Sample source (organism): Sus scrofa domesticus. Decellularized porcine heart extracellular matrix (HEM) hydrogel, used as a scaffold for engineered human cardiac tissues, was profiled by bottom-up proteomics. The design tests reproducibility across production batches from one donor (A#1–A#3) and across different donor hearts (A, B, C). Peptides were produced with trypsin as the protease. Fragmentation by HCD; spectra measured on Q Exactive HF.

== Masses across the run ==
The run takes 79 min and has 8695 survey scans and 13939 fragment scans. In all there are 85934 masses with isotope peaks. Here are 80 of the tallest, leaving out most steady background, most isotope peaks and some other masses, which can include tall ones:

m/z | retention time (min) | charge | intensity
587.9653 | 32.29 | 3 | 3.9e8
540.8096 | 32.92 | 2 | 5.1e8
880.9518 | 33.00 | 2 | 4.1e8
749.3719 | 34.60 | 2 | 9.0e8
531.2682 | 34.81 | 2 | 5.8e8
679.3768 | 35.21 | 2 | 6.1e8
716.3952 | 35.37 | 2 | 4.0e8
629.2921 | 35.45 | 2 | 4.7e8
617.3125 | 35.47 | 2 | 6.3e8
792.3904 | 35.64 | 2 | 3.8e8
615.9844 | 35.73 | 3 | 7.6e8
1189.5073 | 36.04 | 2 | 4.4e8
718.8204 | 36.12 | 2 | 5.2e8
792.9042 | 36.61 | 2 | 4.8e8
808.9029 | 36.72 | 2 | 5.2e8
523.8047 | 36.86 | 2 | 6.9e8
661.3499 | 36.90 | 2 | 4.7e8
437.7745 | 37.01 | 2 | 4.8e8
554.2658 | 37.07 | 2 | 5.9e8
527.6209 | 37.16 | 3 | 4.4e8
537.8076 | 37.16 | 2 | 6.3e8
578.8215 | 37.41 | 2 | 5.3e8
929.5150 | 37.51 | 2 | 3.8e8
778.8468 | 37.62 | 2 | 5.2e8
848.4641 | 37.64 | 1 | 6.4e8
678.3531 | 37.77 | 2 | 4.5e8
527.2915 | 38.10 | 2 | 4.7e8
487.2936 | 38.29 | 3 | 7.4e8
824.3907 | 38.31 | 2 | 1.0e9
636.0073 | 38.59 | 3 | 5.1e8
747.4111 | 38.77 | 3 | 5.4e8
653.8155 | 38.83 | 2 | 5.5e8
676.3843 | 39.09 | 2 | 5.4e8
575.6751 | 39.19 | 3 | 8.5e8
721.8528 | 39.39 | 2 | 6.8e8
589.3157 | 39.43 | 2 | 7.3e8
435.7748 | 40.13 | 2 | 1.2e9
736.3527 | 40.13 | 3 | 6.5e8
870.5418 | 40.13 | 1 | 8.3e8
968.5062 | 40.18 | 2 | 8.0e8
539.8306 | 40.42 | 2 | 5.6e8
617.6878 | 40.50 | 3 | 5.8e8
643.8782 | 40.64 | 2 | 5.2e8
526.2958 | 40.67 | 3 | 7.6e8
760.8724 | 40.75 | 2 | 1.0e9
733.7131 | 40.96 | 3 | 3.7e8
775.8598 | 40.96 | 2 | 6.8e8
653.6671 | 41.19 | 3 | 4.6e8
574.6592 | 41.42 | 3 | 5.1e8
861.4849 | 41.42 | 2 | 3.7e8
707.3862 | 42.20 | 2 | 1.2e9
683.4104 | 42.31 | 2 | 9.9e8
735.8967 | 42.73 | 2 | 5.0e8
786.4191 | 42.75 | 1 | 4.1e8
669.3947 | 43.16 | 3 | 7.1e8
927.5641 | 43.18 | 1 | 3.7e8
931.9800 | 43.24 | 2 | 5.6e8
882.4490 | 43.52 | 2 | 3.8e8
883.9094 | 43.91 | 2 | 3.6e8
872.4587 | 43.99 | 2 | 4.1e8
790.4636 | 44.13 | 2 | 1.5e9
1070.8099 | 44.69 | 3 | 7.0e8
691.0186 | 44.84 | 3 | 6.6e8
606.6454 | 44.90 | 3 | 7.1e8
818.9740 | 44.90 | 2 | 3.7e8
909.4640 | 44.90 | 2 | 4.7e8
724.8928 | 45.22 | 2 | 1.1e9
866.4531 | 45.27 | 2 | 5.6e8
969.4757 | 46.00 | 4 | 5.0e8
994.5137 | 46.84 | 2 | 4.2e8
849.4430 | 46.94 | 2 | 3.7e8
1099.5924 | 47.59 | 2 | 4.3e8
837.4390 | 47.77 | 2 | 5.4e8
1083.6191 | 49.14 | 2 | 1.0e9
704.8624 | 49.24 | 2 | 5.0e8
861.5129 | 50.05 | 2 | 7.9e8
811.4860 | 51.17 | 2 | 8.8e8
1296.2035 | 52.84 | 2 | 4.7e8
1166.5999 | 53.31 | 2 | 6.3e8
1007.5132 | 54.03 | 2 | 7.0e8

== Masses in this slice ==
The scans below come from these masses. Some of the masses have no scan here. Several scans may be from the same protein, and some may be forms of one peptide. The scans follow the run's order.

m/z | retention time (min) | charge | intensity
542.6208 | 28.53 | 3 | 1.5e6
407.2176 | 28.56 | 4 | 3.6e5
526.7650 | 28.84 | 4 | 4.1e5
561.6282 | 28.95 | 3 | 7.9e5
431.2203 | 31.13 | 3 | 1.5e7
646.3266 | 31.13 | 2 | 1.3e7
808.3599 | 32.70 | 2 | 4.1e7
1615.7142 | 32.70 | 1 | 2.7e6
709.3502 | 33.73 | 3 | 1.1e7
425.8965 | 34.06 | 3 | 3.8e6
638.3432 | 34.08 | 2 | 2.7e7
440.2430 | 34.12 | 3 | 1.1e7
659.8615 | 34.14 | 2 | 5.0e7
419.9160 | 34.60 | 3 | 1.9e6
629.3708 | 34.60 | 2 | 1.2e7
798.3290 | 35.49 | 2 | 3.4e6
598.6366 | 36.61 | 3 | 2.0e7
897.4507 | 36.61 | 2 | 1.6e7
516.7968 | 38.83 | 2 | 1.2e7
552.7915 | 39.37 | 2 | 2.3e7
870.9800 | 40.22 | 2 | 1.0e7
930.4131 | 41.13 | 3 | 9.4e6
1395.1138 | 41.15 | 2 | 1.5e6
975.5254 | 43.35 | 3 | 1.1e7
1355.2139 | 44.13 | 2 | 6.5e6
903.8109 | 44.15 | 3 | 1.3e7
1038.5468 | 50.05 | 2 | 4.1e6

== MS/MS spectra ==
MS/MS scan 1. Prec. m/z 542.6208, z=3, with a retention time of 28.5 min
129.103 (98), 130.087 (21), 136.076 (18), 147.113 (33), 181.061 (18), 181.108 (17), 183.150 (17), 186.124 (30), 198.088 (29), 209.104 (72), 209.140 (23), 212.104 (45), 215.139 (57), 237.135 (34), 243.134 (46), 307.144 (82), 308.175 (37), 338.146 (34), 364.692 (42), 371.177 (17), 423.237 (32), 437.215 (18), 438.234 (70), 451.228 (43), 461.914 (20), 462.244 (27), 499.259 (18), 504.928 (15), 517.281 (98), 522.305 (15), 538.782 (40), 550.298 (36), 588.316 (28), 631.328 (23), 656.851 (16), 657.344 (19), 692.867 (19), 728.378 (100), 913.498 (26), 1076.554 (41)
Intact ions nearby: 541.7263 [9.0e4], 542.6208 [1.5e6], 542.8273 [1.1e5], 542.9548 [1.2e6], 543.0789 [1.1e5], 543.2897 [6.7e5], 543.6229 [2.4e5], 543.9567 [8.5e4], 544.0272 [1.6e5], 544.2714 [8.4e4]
Top candidate: IEAHVYGKPNPIC(cam)K
Posterior probability: 99%
Could also be: -
Source protein: Titin (A0A8D0P1X1)
Peak identities:
147.11	y1 +K
307.14	y2 +C(cam)
517.28	y4 +PI
631.33	y5 +N
728.38	y6 +P
364.69	y6(2+)
913.50	y8 +GK
1076.55	y9 +Y
538.78	y9(2+)
588.32	y10(2+) +V
656.85	y11(2+) +H
438.23	y11(3+)
461.91	y12(3+) +A
504.93	y13(3+) +E
243.13	b2 +IE
451.23	b4 +AH
550.30	b5 +V
129.10	y1-18
130.09	y1-17
215.14	a2
423.24	a4
522.31	a5
181.11	internal AH-28
186.12	internal GK
209.10	internal AH
209.14	internal HV-28
212.10	internal PN
237.14	internal HV
308.18	internal AHV
338.15	internal EAH
371.18	internal PIC(cam)
437.22	internal EAHV
136.08	imm. Y
462.24	y12(3+) M+1

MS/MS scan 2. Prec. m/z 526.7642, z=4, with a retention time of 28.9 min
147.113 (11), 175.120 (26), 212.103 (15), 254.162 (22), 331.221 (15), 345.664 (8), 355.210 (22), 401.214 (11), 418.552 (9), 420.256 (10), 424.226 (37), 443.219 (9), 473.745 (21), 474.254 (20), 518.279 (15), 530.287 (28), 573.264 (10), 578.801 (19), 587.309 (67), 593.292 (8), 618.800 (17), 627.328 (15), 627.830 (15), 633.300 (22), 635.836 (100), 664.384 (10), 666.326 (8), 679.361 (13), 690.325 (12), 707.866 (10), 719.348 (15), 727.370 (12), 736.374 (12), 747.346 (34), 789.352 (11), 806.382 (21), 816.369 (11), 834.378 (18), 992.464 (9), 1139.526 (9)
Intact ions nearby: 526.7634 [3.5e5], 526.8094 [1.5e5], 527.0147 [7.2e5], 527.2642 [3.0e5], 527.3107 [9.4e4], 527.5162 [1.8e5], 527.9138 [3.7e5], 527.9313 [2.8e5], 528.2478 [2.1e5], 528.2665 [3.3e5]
Top candidate: RPTYDGGSPNLSYHVERR
Posterior probability: 99%
Could also be: -
Source protein: Titin (A0A8D0P1X1)
Peak identities:
175.12	y1 +R
331.22	y2 +R
473.75	y7(2+)
530.29	y8(2+) +L
587.31	y9(2+) +N
635.84	y10(2+) +P
424.23	y10(3+)
679.36	y11(2+) +S
707.87	y12(2+) +G
736.37	y13(2+) +G
254.16	b2 +RP
355.21	b3 +T
518.28	b4 +Y
633.30	b5 +D
690.33	b6 +G
345.66	b6(2+)
747.35	b7 +G
834.38	b8 +S
578.80	y9-17(2+)
627.33	y10-17(2+)
727.37	y13-18(2+)
816.37	b8-18
719.35	a7
806.38	a8
212.10	internal PN
627.83	y10-17(2+) M+1

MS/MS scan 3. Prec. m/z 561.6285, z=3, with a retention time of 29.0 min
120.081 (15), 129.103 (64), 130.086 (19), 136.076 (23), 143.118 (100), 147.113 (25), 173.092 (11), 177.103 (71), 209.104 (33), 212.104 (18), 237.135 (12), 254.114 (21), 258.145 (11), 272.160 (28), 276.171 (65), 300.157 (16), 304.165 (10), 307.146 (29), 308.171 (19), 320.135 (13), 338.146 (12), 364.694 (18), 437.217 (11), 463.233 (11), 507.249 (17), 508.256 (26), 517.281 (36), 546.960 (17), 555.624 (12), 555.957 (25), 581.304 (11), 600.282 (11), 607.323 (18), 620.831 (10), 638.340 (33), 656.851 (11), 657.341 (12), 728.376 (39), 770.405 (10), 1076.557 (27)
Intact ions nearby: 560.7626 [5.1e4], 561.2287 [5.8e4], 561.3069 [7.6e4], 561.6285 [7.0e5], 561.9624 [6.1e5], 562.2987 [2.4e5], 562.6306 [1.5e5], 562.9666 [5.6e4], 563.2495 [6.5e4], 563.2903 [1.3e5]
Compared with scan 1, this peptide measures about 57.02 Da heavier. The peaks in common include scan 1's y1, y2, y4, y6, y6(2+), y9 and y11(2+). Shifted by that mass: that scan's b2 to 300.16, b4 to 508.26, b5 to 607.32.
Top candidate: (cam)-IEAHVYGKPNPIC(cam)K
Posterior probability: 70%
Could also be: -
Source protein: Titin (A0A8D0P1X1), if the peptide is right
Peak identities:
147.11	y1 +K
307.15	y2 +C(cam)
517.28	y4 +PI
728.38	y6 +PN
364.69	y6(2+)
1076.56	y9 +YGK
656.85	y11(2+) +HV
300.16	b2 +(cam)-IE
508.26	b4 +AH
607.32	b5 +V
304.17	b5(2+)
129.10	y1-18
130.09	y1-17
143.12	a1
272.16	a2
555.62	p-18(3+)
555.96	p-17(3+)
209.10	internal AH
212.10	internal PN
237.14	internal HV
308.17	internal AHV
320.14	internal EAH-18
338.15	internal EAH
437.22	internal EAHV
136.08	imm. Y

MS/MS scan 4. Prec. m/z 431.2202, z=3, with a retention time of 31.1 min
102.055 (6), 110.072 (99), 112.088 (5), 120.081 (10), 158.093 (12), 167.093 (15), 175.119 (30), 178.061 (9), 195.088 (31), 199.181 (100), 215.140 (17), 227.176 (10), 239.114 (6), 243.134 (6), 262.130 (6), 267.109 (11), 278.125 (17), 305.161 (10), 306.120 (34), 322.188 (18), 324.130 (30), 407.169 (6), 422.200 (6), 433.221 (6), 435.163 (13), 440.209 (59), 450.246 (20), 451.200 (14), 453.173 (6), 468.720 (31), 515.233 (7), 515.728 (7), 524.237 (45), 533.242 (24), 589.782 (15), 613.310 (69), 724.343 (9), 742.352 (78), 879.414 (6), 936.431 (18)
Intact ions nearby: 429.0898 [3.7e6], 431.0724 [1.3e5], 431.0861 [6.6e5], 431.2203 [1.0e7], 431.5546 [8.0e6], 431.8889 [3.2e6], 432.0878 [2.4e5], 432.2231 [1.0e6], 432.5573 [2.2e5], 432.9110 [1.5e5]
Top candidate: LIEGHEYQFR
Posterior probability: 99%
Could also be: -
Source protein: Titin (A0A8D0P1X1)
Peak identities:
175.12	y1 +R
322.19	y2 +F
450.25	y3 +Q
613.31	y4 +Y
742.35	y5 +E
879.41	y6 +H
440.21	y6(2+)
936.43	y7 +G
468.72	y7(2+)
533.24	y8(2+) +E
589.78	y9(2+) +I
227.18	b2 +LI
158.09	y1-17
305.16	y2-17
433.22	y3-17
724.34	y5-18
524.24	y8-18(2+)
199.18	a2
167.09	internal GH-28
195.09	internal GH
215.14	internal IE-28
239.11	internal HE-28
243.13	internal IE
267.11	internal HE
306.12	internal EGH-18
324.13	internal EGH
453.17	internal EGHE
102.06	imm. E
110.07	imm. H
112.09	imm. R-17
120.08	imm. F

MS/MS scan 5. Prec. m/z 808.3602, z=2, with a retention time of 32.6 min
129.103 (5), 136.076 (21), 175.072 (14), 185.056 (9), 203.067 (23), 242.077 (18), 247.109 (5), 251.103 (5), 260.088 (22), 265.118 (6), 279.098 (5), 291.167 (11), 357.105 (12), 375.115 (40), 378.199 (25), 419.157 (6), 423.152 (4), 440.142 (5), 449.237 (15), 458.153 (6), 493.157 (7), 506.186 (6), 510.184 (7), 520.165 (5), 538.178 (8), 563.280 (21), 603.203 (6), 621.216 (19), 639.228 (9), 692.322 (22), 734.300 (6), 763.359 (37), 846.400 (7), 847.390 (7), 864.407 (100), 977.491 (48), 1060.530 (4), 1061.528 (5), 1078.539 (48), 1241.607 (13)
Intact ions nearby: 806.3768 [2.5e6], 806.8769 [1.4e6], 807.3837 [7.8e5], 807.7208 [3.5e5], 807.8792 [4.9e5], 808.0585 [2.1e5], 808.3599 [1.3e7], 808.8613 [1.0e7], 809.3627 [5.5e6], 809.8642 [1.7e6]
Top candidate: DSGDYTITAENASGSK
Posterior probability: 99%
Could also be: -
Source protein: Titin (A0A8D0P1X1)
Peak identities:
291.17	y3 +GSK
378.20	y4 +S
449.24	y5 +A
563.28	y6 +N
692.32	y7 +E
763.36	y8 +A
864.41	y9 +T
977.49	y10 +I
1078.54	y11 +T
1241.61	y12 +Y
203.07	b2 +DS
260.09	b3 +G
375.12	b4 +D
538.18	b5 +Y
639.23	b6 +T
129.10	y1-18
846.40	y9-18
1060.53	y11-18
185.06	b2-18
242.08	b3-18
357.11	b4-18
520.17	b5-18
621.22	b6-18
734.30	b7-18
175.07	a2
510.18	a5
247.11	internal YT-18
251.10	internal DY-28
265.12	internal YT
279.10	internal DY
423.15	internal SGDY
136.08	imm. Y
1061.53	y11-18 M+1

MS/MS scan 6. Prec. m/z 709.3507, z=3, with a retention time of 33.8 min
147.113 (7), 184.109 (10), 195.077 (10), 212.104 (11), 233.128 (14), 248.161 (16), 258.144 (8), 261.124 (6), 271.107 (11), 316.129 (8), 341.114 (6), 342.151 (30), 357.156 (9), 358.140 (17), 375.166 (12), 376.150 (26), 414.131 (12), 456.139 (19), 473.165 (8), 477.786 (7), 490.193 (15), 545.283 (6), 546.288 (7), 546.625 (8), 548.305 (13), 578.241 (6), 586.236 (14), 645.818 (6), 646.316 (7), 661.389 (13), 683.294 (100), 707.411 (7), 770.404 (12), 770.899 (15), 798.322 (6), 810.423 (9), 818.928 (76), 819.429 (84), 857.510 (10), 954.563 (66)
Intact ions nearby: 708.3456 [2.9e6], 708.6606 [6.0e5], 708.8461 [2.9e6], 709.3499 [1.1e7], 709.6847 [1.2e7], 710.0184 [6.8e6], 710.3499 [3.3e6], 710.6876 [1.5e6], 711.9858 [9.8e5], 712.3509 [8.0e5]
Top candidate: NPYDPPGRC(cam)DPPVISNVTK
Posterior probability: 99%
Could also be: -
Source protein: Titin (A0A8D0P1X1)
Peak identities:
147.11	y1 +K
248.16	y2 +T
548.31	y5 +SNV
661.39	y6 +I
857.51	y8 +PV
954.56	y9 +P
477.79	y9(2+)
770.40	y14(2+)
818.93	y15(2+) +P
212.10	b2 +NP
375.17	b3 +Y
490.19	b4 +D
195.08	b2-17
357.16	b3-18
358.14	b3-17
473.17	b4-17
184.11	a2
233.13	internal PY-28
261.12	internal PY
376.15	internal PYD
683.29	internal PPGRC(cam)D
770.90	y14(2+) M+1
819.43	y15(2+) M+1

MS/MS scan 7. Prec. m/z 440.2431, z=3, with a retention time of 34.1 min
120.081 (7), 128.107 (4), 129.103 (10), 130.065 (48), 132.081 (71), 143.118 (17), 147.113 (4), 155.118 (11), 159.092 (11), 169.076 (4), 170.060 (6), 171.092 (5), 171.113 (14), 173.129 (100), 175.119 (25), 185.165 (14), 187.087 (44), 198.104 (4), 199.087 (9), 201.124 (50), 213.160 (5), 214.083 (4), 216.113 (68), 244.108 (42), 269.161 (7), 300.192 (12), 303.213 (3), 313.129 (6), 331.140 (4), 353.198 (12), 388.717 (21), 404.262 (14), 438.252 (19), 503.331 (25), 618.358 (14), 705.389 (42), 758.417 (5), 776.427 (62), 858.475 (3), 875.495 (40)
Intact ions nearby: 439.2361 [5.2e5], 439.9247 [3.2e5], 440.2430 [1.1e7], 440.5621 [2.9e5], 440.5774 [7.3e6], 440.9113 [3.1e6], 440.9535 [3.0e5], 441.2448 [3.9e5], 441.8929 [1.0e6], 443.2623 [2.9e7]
Top candidate: GWSIVASDVTKR
Posterior probability: 99%
Could also be: -
Source protein: Titin (A0A8D0P1X1)
Peak identities:
175.12	y1 +R
303.21	y2 +K
404.26	y3 +T
503.33	y4 +V
618.36	y5 +D
705.39	y6 +S
353.20	y6(2+)
776.43	y7 +A
388.72	y7(2+)
875.50	y8 +V
438.25	y8(2+)
244.11	b2 +GW
331.14	b3 +S
758.42	y7-18
858.48	y8-17
313.13	b3-18
216.11	a2
143.12	internal VA-28
171.11	internal VA
173.13	internal SI-28
185.17	internal IV-28
201.12	internal SI
213.16	internal IV
300.19	internal SIV
159.09	imm. W

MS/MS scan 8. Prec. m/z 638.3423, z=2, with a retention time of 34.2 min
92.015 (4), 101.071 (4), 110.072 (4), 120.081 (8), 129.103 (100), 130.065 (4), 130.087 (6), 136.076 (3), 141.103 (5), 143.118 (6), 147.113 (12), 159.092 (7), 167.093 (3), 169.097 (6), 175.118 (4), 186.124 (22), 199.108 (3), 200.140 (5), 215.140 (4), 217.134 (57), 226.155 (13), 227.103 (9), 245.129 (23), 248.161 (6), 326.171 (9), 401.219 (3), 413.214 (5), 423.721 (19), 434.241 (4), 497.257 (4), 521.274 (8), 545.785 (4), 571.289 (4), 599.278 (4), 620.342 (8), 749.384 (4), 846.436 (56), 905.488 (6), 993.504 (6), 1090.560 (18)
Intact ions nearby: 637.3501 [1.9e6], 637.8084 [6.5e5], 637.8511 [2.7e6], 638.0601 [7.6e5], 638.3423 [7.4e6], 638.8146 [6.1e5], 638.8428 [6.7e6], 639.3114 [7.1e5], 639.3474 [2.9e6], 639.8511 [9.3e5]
Top candidate: GKPFPEVSWTK
Posterior probability: 99%
Could also be: -
Source protein: Titin (A0A8D0P1X1)
Peak identities:
147.11	y1 +K
248.16	y2 +T
434.24	y3 +W
521.27	y4 +S
620.34	y5 +V
749.38	y6 +E
846.44	y7 +P
423.72	y7(2+)
993.50	y8 +F
497.26	y8(2+)
1090.56	y9 +P
545.79	y9(2+)
186.12	b2 +GK
129.10	y1-18
130.09	y1-17
169.10	b2-17
199.11	internal PE-28
217.13	internal PF-28
226.16	internal KP
227.10	internal PE
245.13	internal PF
326.17	internal PEV
120.08	imm. F
159.09	imm. W

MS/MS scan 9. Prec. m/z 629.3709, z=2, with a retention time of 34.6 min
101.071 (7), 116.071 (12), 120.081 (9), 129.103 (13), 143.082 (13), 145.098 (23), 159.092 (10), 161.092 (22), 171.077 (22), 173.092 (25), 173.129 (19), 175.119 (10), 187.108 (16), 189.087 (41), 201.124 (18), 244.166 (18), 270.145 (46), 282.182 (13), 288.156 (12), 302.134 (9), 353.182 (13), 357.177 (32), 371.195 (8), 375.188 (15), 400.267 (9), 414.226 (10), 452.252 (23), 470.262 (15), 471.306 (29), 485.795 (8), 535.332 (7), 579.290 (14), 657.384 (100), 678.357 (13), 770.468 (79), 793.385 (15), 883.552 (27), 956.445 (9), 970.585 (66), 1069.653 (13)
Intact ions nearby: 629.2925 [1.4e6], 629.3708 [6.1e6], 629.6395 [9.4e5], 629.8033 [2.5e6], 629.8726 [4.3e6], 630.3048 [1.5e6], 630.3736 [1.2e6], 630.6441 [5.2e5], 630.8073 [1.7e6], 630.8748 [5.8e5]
Top candidate: STVSLIWARPK
Posterior probability: 99%
Could also be: -
Source protein: Titin (A0A8D0P1X1)
Peak identities:
244.17	y2 +PK
400.27	y3 +R
471.31	y4 +A
657.38	y5 +W
770.47	y6 +I
883.55	y7 +L
970.59	y8 +S
485.80	y8(2+)
1069.65	y9 +V
535.33	y9(2+)
189.09	b2 +ST
288.16	b3 +V
375.19	b4 +S
129.10	y1-18
171.08	b2-18
270.15	b3-18
357.18	b4-18
470.26	b5-18
161.09	a2
173.13	internal TV-28
187.11	internal VS
201.12	internal TV
414.23	internal WAR
159.09	imm. W

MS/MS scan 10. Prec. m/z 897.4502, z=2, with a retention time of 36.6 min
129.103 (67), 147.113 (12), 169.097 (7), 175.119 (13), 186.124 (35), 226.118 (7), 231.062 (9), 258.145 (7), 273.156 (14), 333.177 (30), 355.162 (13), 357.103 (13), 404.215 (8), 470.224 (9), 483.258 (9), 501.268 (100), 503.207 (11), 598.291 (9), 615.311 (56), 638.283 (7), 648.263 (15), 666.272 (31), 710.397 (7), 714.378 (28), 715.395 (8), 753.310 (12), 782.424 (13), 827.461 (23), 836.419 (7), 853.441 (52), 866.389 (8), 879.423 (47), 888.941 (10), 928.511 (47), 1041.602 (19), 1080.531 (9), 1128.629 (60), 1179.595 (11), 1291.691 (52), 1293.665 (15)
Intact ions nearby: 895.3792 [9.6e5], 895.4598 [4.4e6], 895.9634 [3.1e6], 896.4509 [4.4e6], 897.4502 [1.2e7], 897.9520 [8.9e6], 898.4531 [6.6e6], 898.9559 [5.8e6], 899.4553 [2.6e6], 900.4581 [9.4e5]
Top candidate: DDSGKYSLTLVNPAGEK
Posterior probability: 99%
Could also be: -
Source protein: Titin (A0A8D0P1X1)
Peak identities:
147.11	y1 +K
333.18	y3 +GE
404.22	y4 +A
501.27	y5 +P
615.31	y6 +N
714.38	y7 +V
827.46	y8 +L
928.51	y9 +T
1041.60	y10 +L
1128.63	y11 +S
1291.69	y12 +Y
710.40	y13(2+) +K
782.42	y15(2+) +SG
231.06	b2 +DD
503.21	b5 +SGK
666.27	b6 +Y
753.31	b7 +S
866.39	b8 +L
1080.53	b10 +TL
1179.60	b11 +V
129.10	y1-18
258.15	y2-18
483.26	y5-18
357.10	b4-18
648.26	b6-18
638.28	a6
888.94	p-17(2+)
169.10	internal PA
186.12	internal GK
226.12	internal PAG
273.16	internal SGK
355.16	internal PAGE

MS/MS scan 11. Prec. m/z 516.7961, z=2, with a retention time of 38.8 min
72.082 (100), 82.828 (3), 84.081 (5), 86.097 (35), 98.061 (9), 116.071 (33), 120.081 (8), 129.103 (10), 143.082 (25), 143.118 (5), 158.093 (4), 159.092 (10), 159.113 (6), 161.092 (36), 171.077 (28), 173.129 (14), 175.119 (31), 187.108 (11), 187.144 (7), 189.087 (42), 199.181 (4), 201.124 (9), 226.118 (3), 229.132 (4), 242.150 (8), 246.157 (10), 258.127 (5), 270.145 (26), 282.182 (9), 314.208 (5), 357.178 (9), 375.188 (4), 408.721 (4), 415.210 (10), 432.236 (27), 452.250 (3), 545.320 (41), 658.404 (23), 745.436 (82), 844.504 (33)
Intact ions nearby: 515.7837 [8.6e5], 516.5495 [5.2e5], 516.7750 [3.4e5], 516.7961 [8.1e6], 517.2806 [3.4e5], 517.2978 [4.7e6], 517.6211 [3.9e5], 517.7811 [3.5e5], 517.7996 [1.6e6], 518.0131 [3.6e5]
Relative to scan 9, the neutral mass is about 225.15 Da lighter. Recurring here: that scan's b2 and b4. Shifted by that mass: scan 9's y3 to 175.12 (y1 here), y4 to 246.16 (y2 here), y5 to 432.24 (y3 here), y6 to 545.32 (y4 here), y7 to 658.40 (y5 here).
Top candidate: STVSLIWAR
Posterior probability: 99%
Could also be: -
Source protein: Titin (A0A8D0P1X1)
Peak identities:
175.12	y1 +R
246.16	y2 +A
432.24	y3 +W
545.32	y4 +I
658.40	y5 +L
745.44	y6 +S
844.50	y7 +V
189.09	b2 +ST
375.19	b4 +VS
158.09	y1-17
229.13	y2-17
415.21	y3-17
171.08	b2-18
270.15	b3-18
357.18	b4-18
161.09	a2
159.11	internal VS-28
173.13	internal TV-28
187.11	internal VS
201.12	internal TV
314.21	internal SLI
72.08	imm. V
86.10	imm. L/I
159.09	imm. W

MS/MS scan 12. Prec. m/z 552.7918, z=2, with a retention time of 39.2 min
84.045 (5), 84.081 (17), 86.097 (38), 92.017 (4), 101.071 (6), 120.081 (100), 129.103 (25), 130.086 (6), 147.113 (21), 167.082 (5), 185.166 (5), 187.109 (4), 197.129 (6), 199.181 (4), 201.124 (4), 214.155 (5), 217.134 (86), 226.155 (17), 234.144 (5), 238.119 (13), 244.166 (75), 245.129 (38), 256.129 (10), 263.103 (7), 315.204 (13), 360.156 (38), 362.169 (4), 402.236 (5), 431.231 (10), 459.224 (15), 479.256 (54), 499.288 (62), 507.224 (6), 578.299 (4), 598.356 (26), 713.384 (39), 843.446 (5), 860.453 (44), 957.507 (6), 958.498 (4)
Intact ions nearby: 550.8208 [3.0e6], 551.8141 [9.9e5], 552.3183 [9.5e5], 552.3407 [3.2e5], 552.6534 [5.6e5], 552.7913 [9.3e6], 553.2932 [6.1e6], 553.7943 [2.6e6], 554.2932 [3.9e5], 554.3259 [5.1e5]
Top candidate: FPFDVPSAPK
Posterior probability: 99%
Could also be: -
Source protein: Titin (A0A8D0P1X1)
Peak identities:
147.11	y1 +K
244.17	y2 +P
315.20	y3 +A
402.24	y4 +S
499.29	y5 +P
598.36	y6 +V
713.38	y7 +D
860.45	y8 +F
957.51	y9 +P
479.26	y9(2+)
245.13	b2 +FP
507.22	b4 +FD
129.10	y1-18
130.09	y1-17
226.16	y2-18
217.13	a2
197.13	internal VP
238.12	internal PSA-18
256.13	internal PSA
263.10	internal FD
360.16	internal PFD
362.17	internal FDV
459.22	internal PFDV
84.08	imm. K-17
120.08	imm. F

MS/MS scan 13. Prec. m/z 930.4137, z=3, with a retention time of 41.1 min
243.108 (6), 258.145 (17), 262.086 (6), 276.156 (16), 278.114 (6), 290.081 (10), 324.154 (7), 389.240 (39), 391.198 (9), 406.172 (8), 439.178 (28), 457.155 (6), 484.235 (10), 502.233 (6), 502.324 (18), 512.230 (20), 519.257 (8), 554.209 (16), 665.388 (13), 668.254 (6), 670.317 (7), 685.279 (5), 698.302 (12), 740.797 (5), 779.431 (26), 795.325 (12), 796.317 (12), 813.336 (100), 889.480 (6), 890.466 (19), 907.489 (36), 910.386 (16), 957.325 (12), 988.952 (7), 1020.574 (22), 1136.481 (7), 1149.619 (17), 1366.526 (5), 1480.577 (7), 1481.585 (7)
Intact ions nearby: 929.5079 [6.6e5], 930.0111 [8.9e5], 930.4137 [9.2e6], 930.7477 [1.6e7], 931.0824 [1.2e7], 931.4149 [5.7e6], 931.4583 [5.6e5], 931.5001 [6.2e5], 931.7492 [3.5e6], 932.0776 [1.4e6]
Top candidate: C(cam)TLHWDPPEDDGGC(cam)EIQNYILEK
Posterior probability: 99%
Could also be: -
Source protein: Titin (A0A8D0P1X1)
Peak identities:
276.16	y2 +EK
389.24	y3 +L
502.32	y4 +I
665.39	y5 +Y
779.43	y6 +N
907.49	y7 +Q
1020.57	y8 +I
1149.62	y9 +E
988.95	y17(2+)
262.09	b2 +C(cam)T
512.23	b4 +LH
698.30	b5 +W
813.34	b6 +D
910.39	b7 +P
1136.48	b9 +PE
1480.58	b13
740.80	b13(2+)
258.15	y2-18
889.48	y7-18
890.47	y7-17
795.33	b6-18
484.24	a4
670.32	a5
243.11	internal QN
278.11	internal NY
290.08	internal C(cam)E
324.15	internal PPE
391.20	internal NYI
406.17	internal QNY
457.16	internal PEDD
519.26	internal IQNY
554.21	internal PPEDD
1481.59	b13 M+1

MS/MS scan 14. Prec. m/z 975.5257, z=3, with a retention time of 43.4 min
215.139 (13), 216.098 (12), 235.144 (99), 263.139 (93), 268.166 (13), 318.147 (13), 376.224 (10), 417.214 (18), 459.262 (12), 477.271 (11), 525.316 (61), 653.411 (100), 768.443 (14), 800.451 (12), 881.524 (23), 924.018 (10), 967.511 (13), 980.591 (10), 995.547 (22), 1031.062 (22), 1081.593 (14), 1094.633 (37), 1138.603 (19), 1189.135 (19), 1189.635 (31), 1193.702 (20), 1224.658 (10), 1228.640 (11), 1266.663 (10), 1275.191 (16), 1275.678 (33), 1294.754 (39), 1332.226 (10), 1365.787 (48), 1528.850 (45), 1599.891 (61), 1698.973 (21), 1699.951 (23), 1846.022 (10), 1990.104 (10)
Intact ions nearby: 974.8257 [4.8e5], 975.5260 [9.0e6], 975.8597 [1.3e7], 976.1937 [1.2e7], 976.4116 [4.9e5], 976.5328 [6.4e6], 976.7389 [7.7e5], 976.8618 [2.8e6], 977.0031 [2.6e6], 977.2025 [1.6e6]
Top candidate: YVITATNTAGSFVAYATVNVLDKPGPVR
Posterior probability: 99%
Could also be: -
Source protein: Titin (A0A8D0P1X1)
Peak identities:
525.32	y5
653.41	y6 +K
768.44	y7 +D
881.52	y8 +L
980.59	y9 +V
1094.63	y10 +N
1193.70	y11 +V
1294.75	y12 +T
1365.79	y13 +A
1528.85	y14 +Y
1599.89	y15 +A
800.45	y15(2+)
1698.97	y16 +V
1846.02	y17 +F
1990.10	y19 +GS
995.55	y19(2+)
1031.06	y20(2+) +A
1081.59	y21(2+) +T
1138.60	y22(2+) +N
1189.14	y23(2+) +T
1224.66	y24(2+) +A
1275.19	y25(2+) +T
263.14	b2 +YV
376.22	b3 +I
477.27	b4 +T
1266.66	y25-17(2+)
459.26	b4-18
235.14	a2
215.14	internal IT
216.10	internal TN
1189.64	y23(2+) M+1

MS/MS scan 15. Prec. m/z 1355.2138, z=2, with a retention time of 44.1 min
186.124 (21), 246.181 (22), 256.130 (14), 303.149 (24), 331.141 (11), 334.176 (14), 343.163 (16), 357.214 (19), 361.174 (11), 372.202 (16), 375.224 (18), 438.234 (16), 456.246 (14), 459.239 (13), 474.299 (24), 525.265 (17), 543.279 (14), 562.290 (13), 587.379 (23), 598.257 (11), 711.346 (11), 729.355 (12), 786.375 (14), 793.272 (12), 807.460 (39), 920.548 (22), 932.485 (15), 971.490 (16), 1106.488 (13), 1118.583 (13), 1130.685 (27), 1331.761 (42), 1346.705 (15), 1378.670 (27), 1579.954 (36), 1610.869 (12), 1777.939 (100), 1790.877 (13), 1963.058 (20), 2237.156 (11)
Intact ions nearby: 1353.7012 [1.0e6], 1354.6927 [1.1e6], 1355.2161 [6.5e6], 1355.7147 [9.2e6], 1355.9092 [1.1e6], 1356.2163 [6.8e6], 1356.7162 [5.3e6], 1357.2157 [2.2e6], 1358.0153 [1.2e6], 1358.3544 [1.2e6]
Top candidate: SSVSLSWGKPAYDGGSPIIGYLVEVK
Posterior probability: 90%
Could also be: -
Source protein: Titin (A0A8D0P1X1)
Peak identities:
246.18	y2 +VK
375.22	y3 +E
474.30	y4 +V
587.38	y5 +L
807.46	y7 +GY
920.55	y8 +I
1130.69	y10 +PI
1331.76	y13 +GGS
1777.94	y17
1963.06	y19 +GK
361.17	b4
932.49	b9
1378.67	b13
1118.58	b22(2+)
357.21	y3-18
256.13	b3-18
343.16	b4-18
456.25	b5-18
543.28	b6-18
729.36	b7-18
786.38	b8-18
971.49	b20-18(2+)
1346.71	p-17(2+)
186.12	internal GK
331.14	internal SWG
334.18	internal IGY
372.20	internal WGK
459.24	internal SWGK

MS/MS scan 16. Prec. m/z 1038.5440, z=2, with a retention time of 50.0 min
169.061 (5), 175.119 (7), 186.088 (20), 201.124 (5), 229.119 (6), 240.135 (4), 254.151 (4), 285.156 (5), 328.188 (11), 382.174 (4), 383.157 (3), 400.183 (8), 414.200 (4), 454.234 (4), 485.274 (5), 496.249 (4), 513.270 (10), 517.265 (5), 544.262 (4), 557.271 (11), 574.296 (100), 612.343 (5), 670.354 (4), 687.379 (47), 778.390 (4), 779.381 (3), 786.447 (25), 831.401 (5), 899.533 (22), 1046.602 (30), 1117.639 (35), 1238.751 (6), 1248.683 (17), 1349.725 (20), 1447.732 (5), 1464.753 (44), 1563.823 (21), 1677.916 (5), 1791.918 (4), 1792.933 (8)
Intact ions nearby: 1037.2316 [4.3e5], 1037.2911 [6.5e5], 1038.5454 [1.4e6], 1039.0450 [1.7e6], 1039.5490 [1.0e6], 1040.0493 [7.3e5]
Top candidate: GQVDLVDTMAFLVIPNSTR
Posterior probability: 99%
Could also be: -
Source protein: Titin (A0A8D0P1X1)
Peak identities:
175.12	y1 +R
574.30	y5
687.38	y6 +I
786.45	y7 +V
899.53	y8 +L
1046.60	y9 +F
1117.64	y10 +A
1248.68	y11 +M
1349.73	y12 +T
1464.75	y13 +D
1563.82	y14 +V
186.09	b2 +GQ
285.16	b3 +V
400.18	b4 +D
513.27	b5 +L
612.34	b6 +V
557.27	y5-17
670.35	y6-17
1447.73	y13-17
169.06	b2-17
382.17	b4-18
383.16	b4-17
485.27	a5
201.12	internal DL-28
229.12	internal DL
328.19	internal VDL

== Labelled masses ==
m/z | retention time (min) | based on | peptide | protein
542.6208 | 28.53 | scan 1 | IEAHVYGKPNPIC(cam)K | Titin (A0A8D0P1X1)
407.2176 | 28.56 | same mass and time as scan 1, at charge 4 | IEAHVYGKPNPIC(cam)K | Titin (A0A8D0P1X1)
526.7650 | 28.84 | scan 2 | RPTYDGGSPNLSYHVERR | Titin (A0A8D0P1X1)
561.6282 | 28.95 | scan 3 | (cam)-IEAHVYGKPNPIC(cam)K (uncertain) | Titin (A0A8D0P1X1), if the peptide is right
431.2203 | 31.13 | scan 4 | LIEGHEYQFR | Titin (A0A8D0P1X1)
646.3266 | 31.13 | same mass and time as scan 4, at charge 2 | LIEGHEYQFR | Titin (A0A8D0P1X1)
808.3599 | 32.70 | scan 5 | DSGDYTITAENASGSK | Titin (A0A8D0P1X1)
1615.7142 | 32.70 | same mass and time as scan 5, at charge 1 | DSGDYTITAENASGSK | Titin (A0A8D0P1X1)
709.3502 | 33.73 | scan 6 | NPYDPPGRC(cam)DPPVISNVTK | Titin (A0A8D0P1X1)
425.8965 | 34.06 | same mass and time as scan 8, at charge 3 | GKPFPEVSWTK | Titin (A0A8D0P1X1)
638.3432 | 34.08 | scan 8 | GKPFPEVSWTK | Titin (A0A8D0P1X1)
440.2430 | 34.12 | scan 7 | GWSIVASDVTKR | Titin (A0A8D0P1X1)
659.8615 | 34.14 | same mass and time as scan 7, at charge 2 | GWSIVASDVTKR | Titin (A0A8D0P1X1)
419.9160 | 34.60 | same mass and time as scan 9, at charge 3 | STVSLIWARPK | Titin (A0A8D0P1X1)
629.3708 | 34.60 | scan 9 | STVSLIWARPK | Titin (A0A8D0P1X1)
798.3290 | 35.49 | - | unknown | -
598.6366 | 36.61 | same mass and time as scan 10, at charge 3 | DDSGKYSLTLVNPAGEK | Titin (A0A8D0P1X1)
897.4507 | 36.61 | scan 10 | DDSGKYSLTLVNPAGEK | Titin (A0A8D0P1X1)
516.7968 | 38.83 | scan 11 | STVSLIWAR | Titin (A0A8D0P1X1)
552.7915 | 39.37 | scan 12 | FPFDVPSAPK | Titin (A0A8D0P1X1)
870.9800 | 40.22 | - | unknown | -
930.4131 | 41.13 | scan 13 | C(cam)TLHWDPPEDDGGC(cam)EIQNYILEK | Titin (A0A8D0P1X1)
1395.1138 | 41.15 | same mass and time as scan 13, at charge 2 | C(cam)TLHWDPPEDDGGC(cam)EIQNYILEK | Titin (A0A8D0P1X1)
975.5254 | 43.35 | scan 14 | YVITATNTAGSFVAYATVNVLDKPGPVR | Titin (A0A8D0P1X1)
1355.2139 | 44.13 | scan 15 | SSVSLSWGKPAYDGGSPIIGYLVEVK | Titin (A0A8D0P1X1)
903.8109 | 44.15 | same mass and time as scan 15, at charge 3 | SSVSLSWGKPAYDGGSPIIGYLVEVK | Titin (A0A8D0P1X1)
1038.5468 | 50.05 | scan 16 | GQVDLVDTMAFLVIPNSTR | Titin (A0A8D0P1X1)

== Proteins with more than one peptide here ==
- Scans 1, 2, 4, 5, 6, 7, 8, 9, 10, 11, 12, 13, 14, 15 and 16: 15 peptides of Titin (A0A8D0P1X1). These scans cover residues 11655-11666, 11731-11748, 11835-11845, 11882-11909, 11921-11943, 12260-12295, 12526-12539, 12695-12704, 12812-12822, 12970-12985, 13060-13069, 13091-13109 and 13211-13236 of its 27034 residues. Scan 3 may belong here too.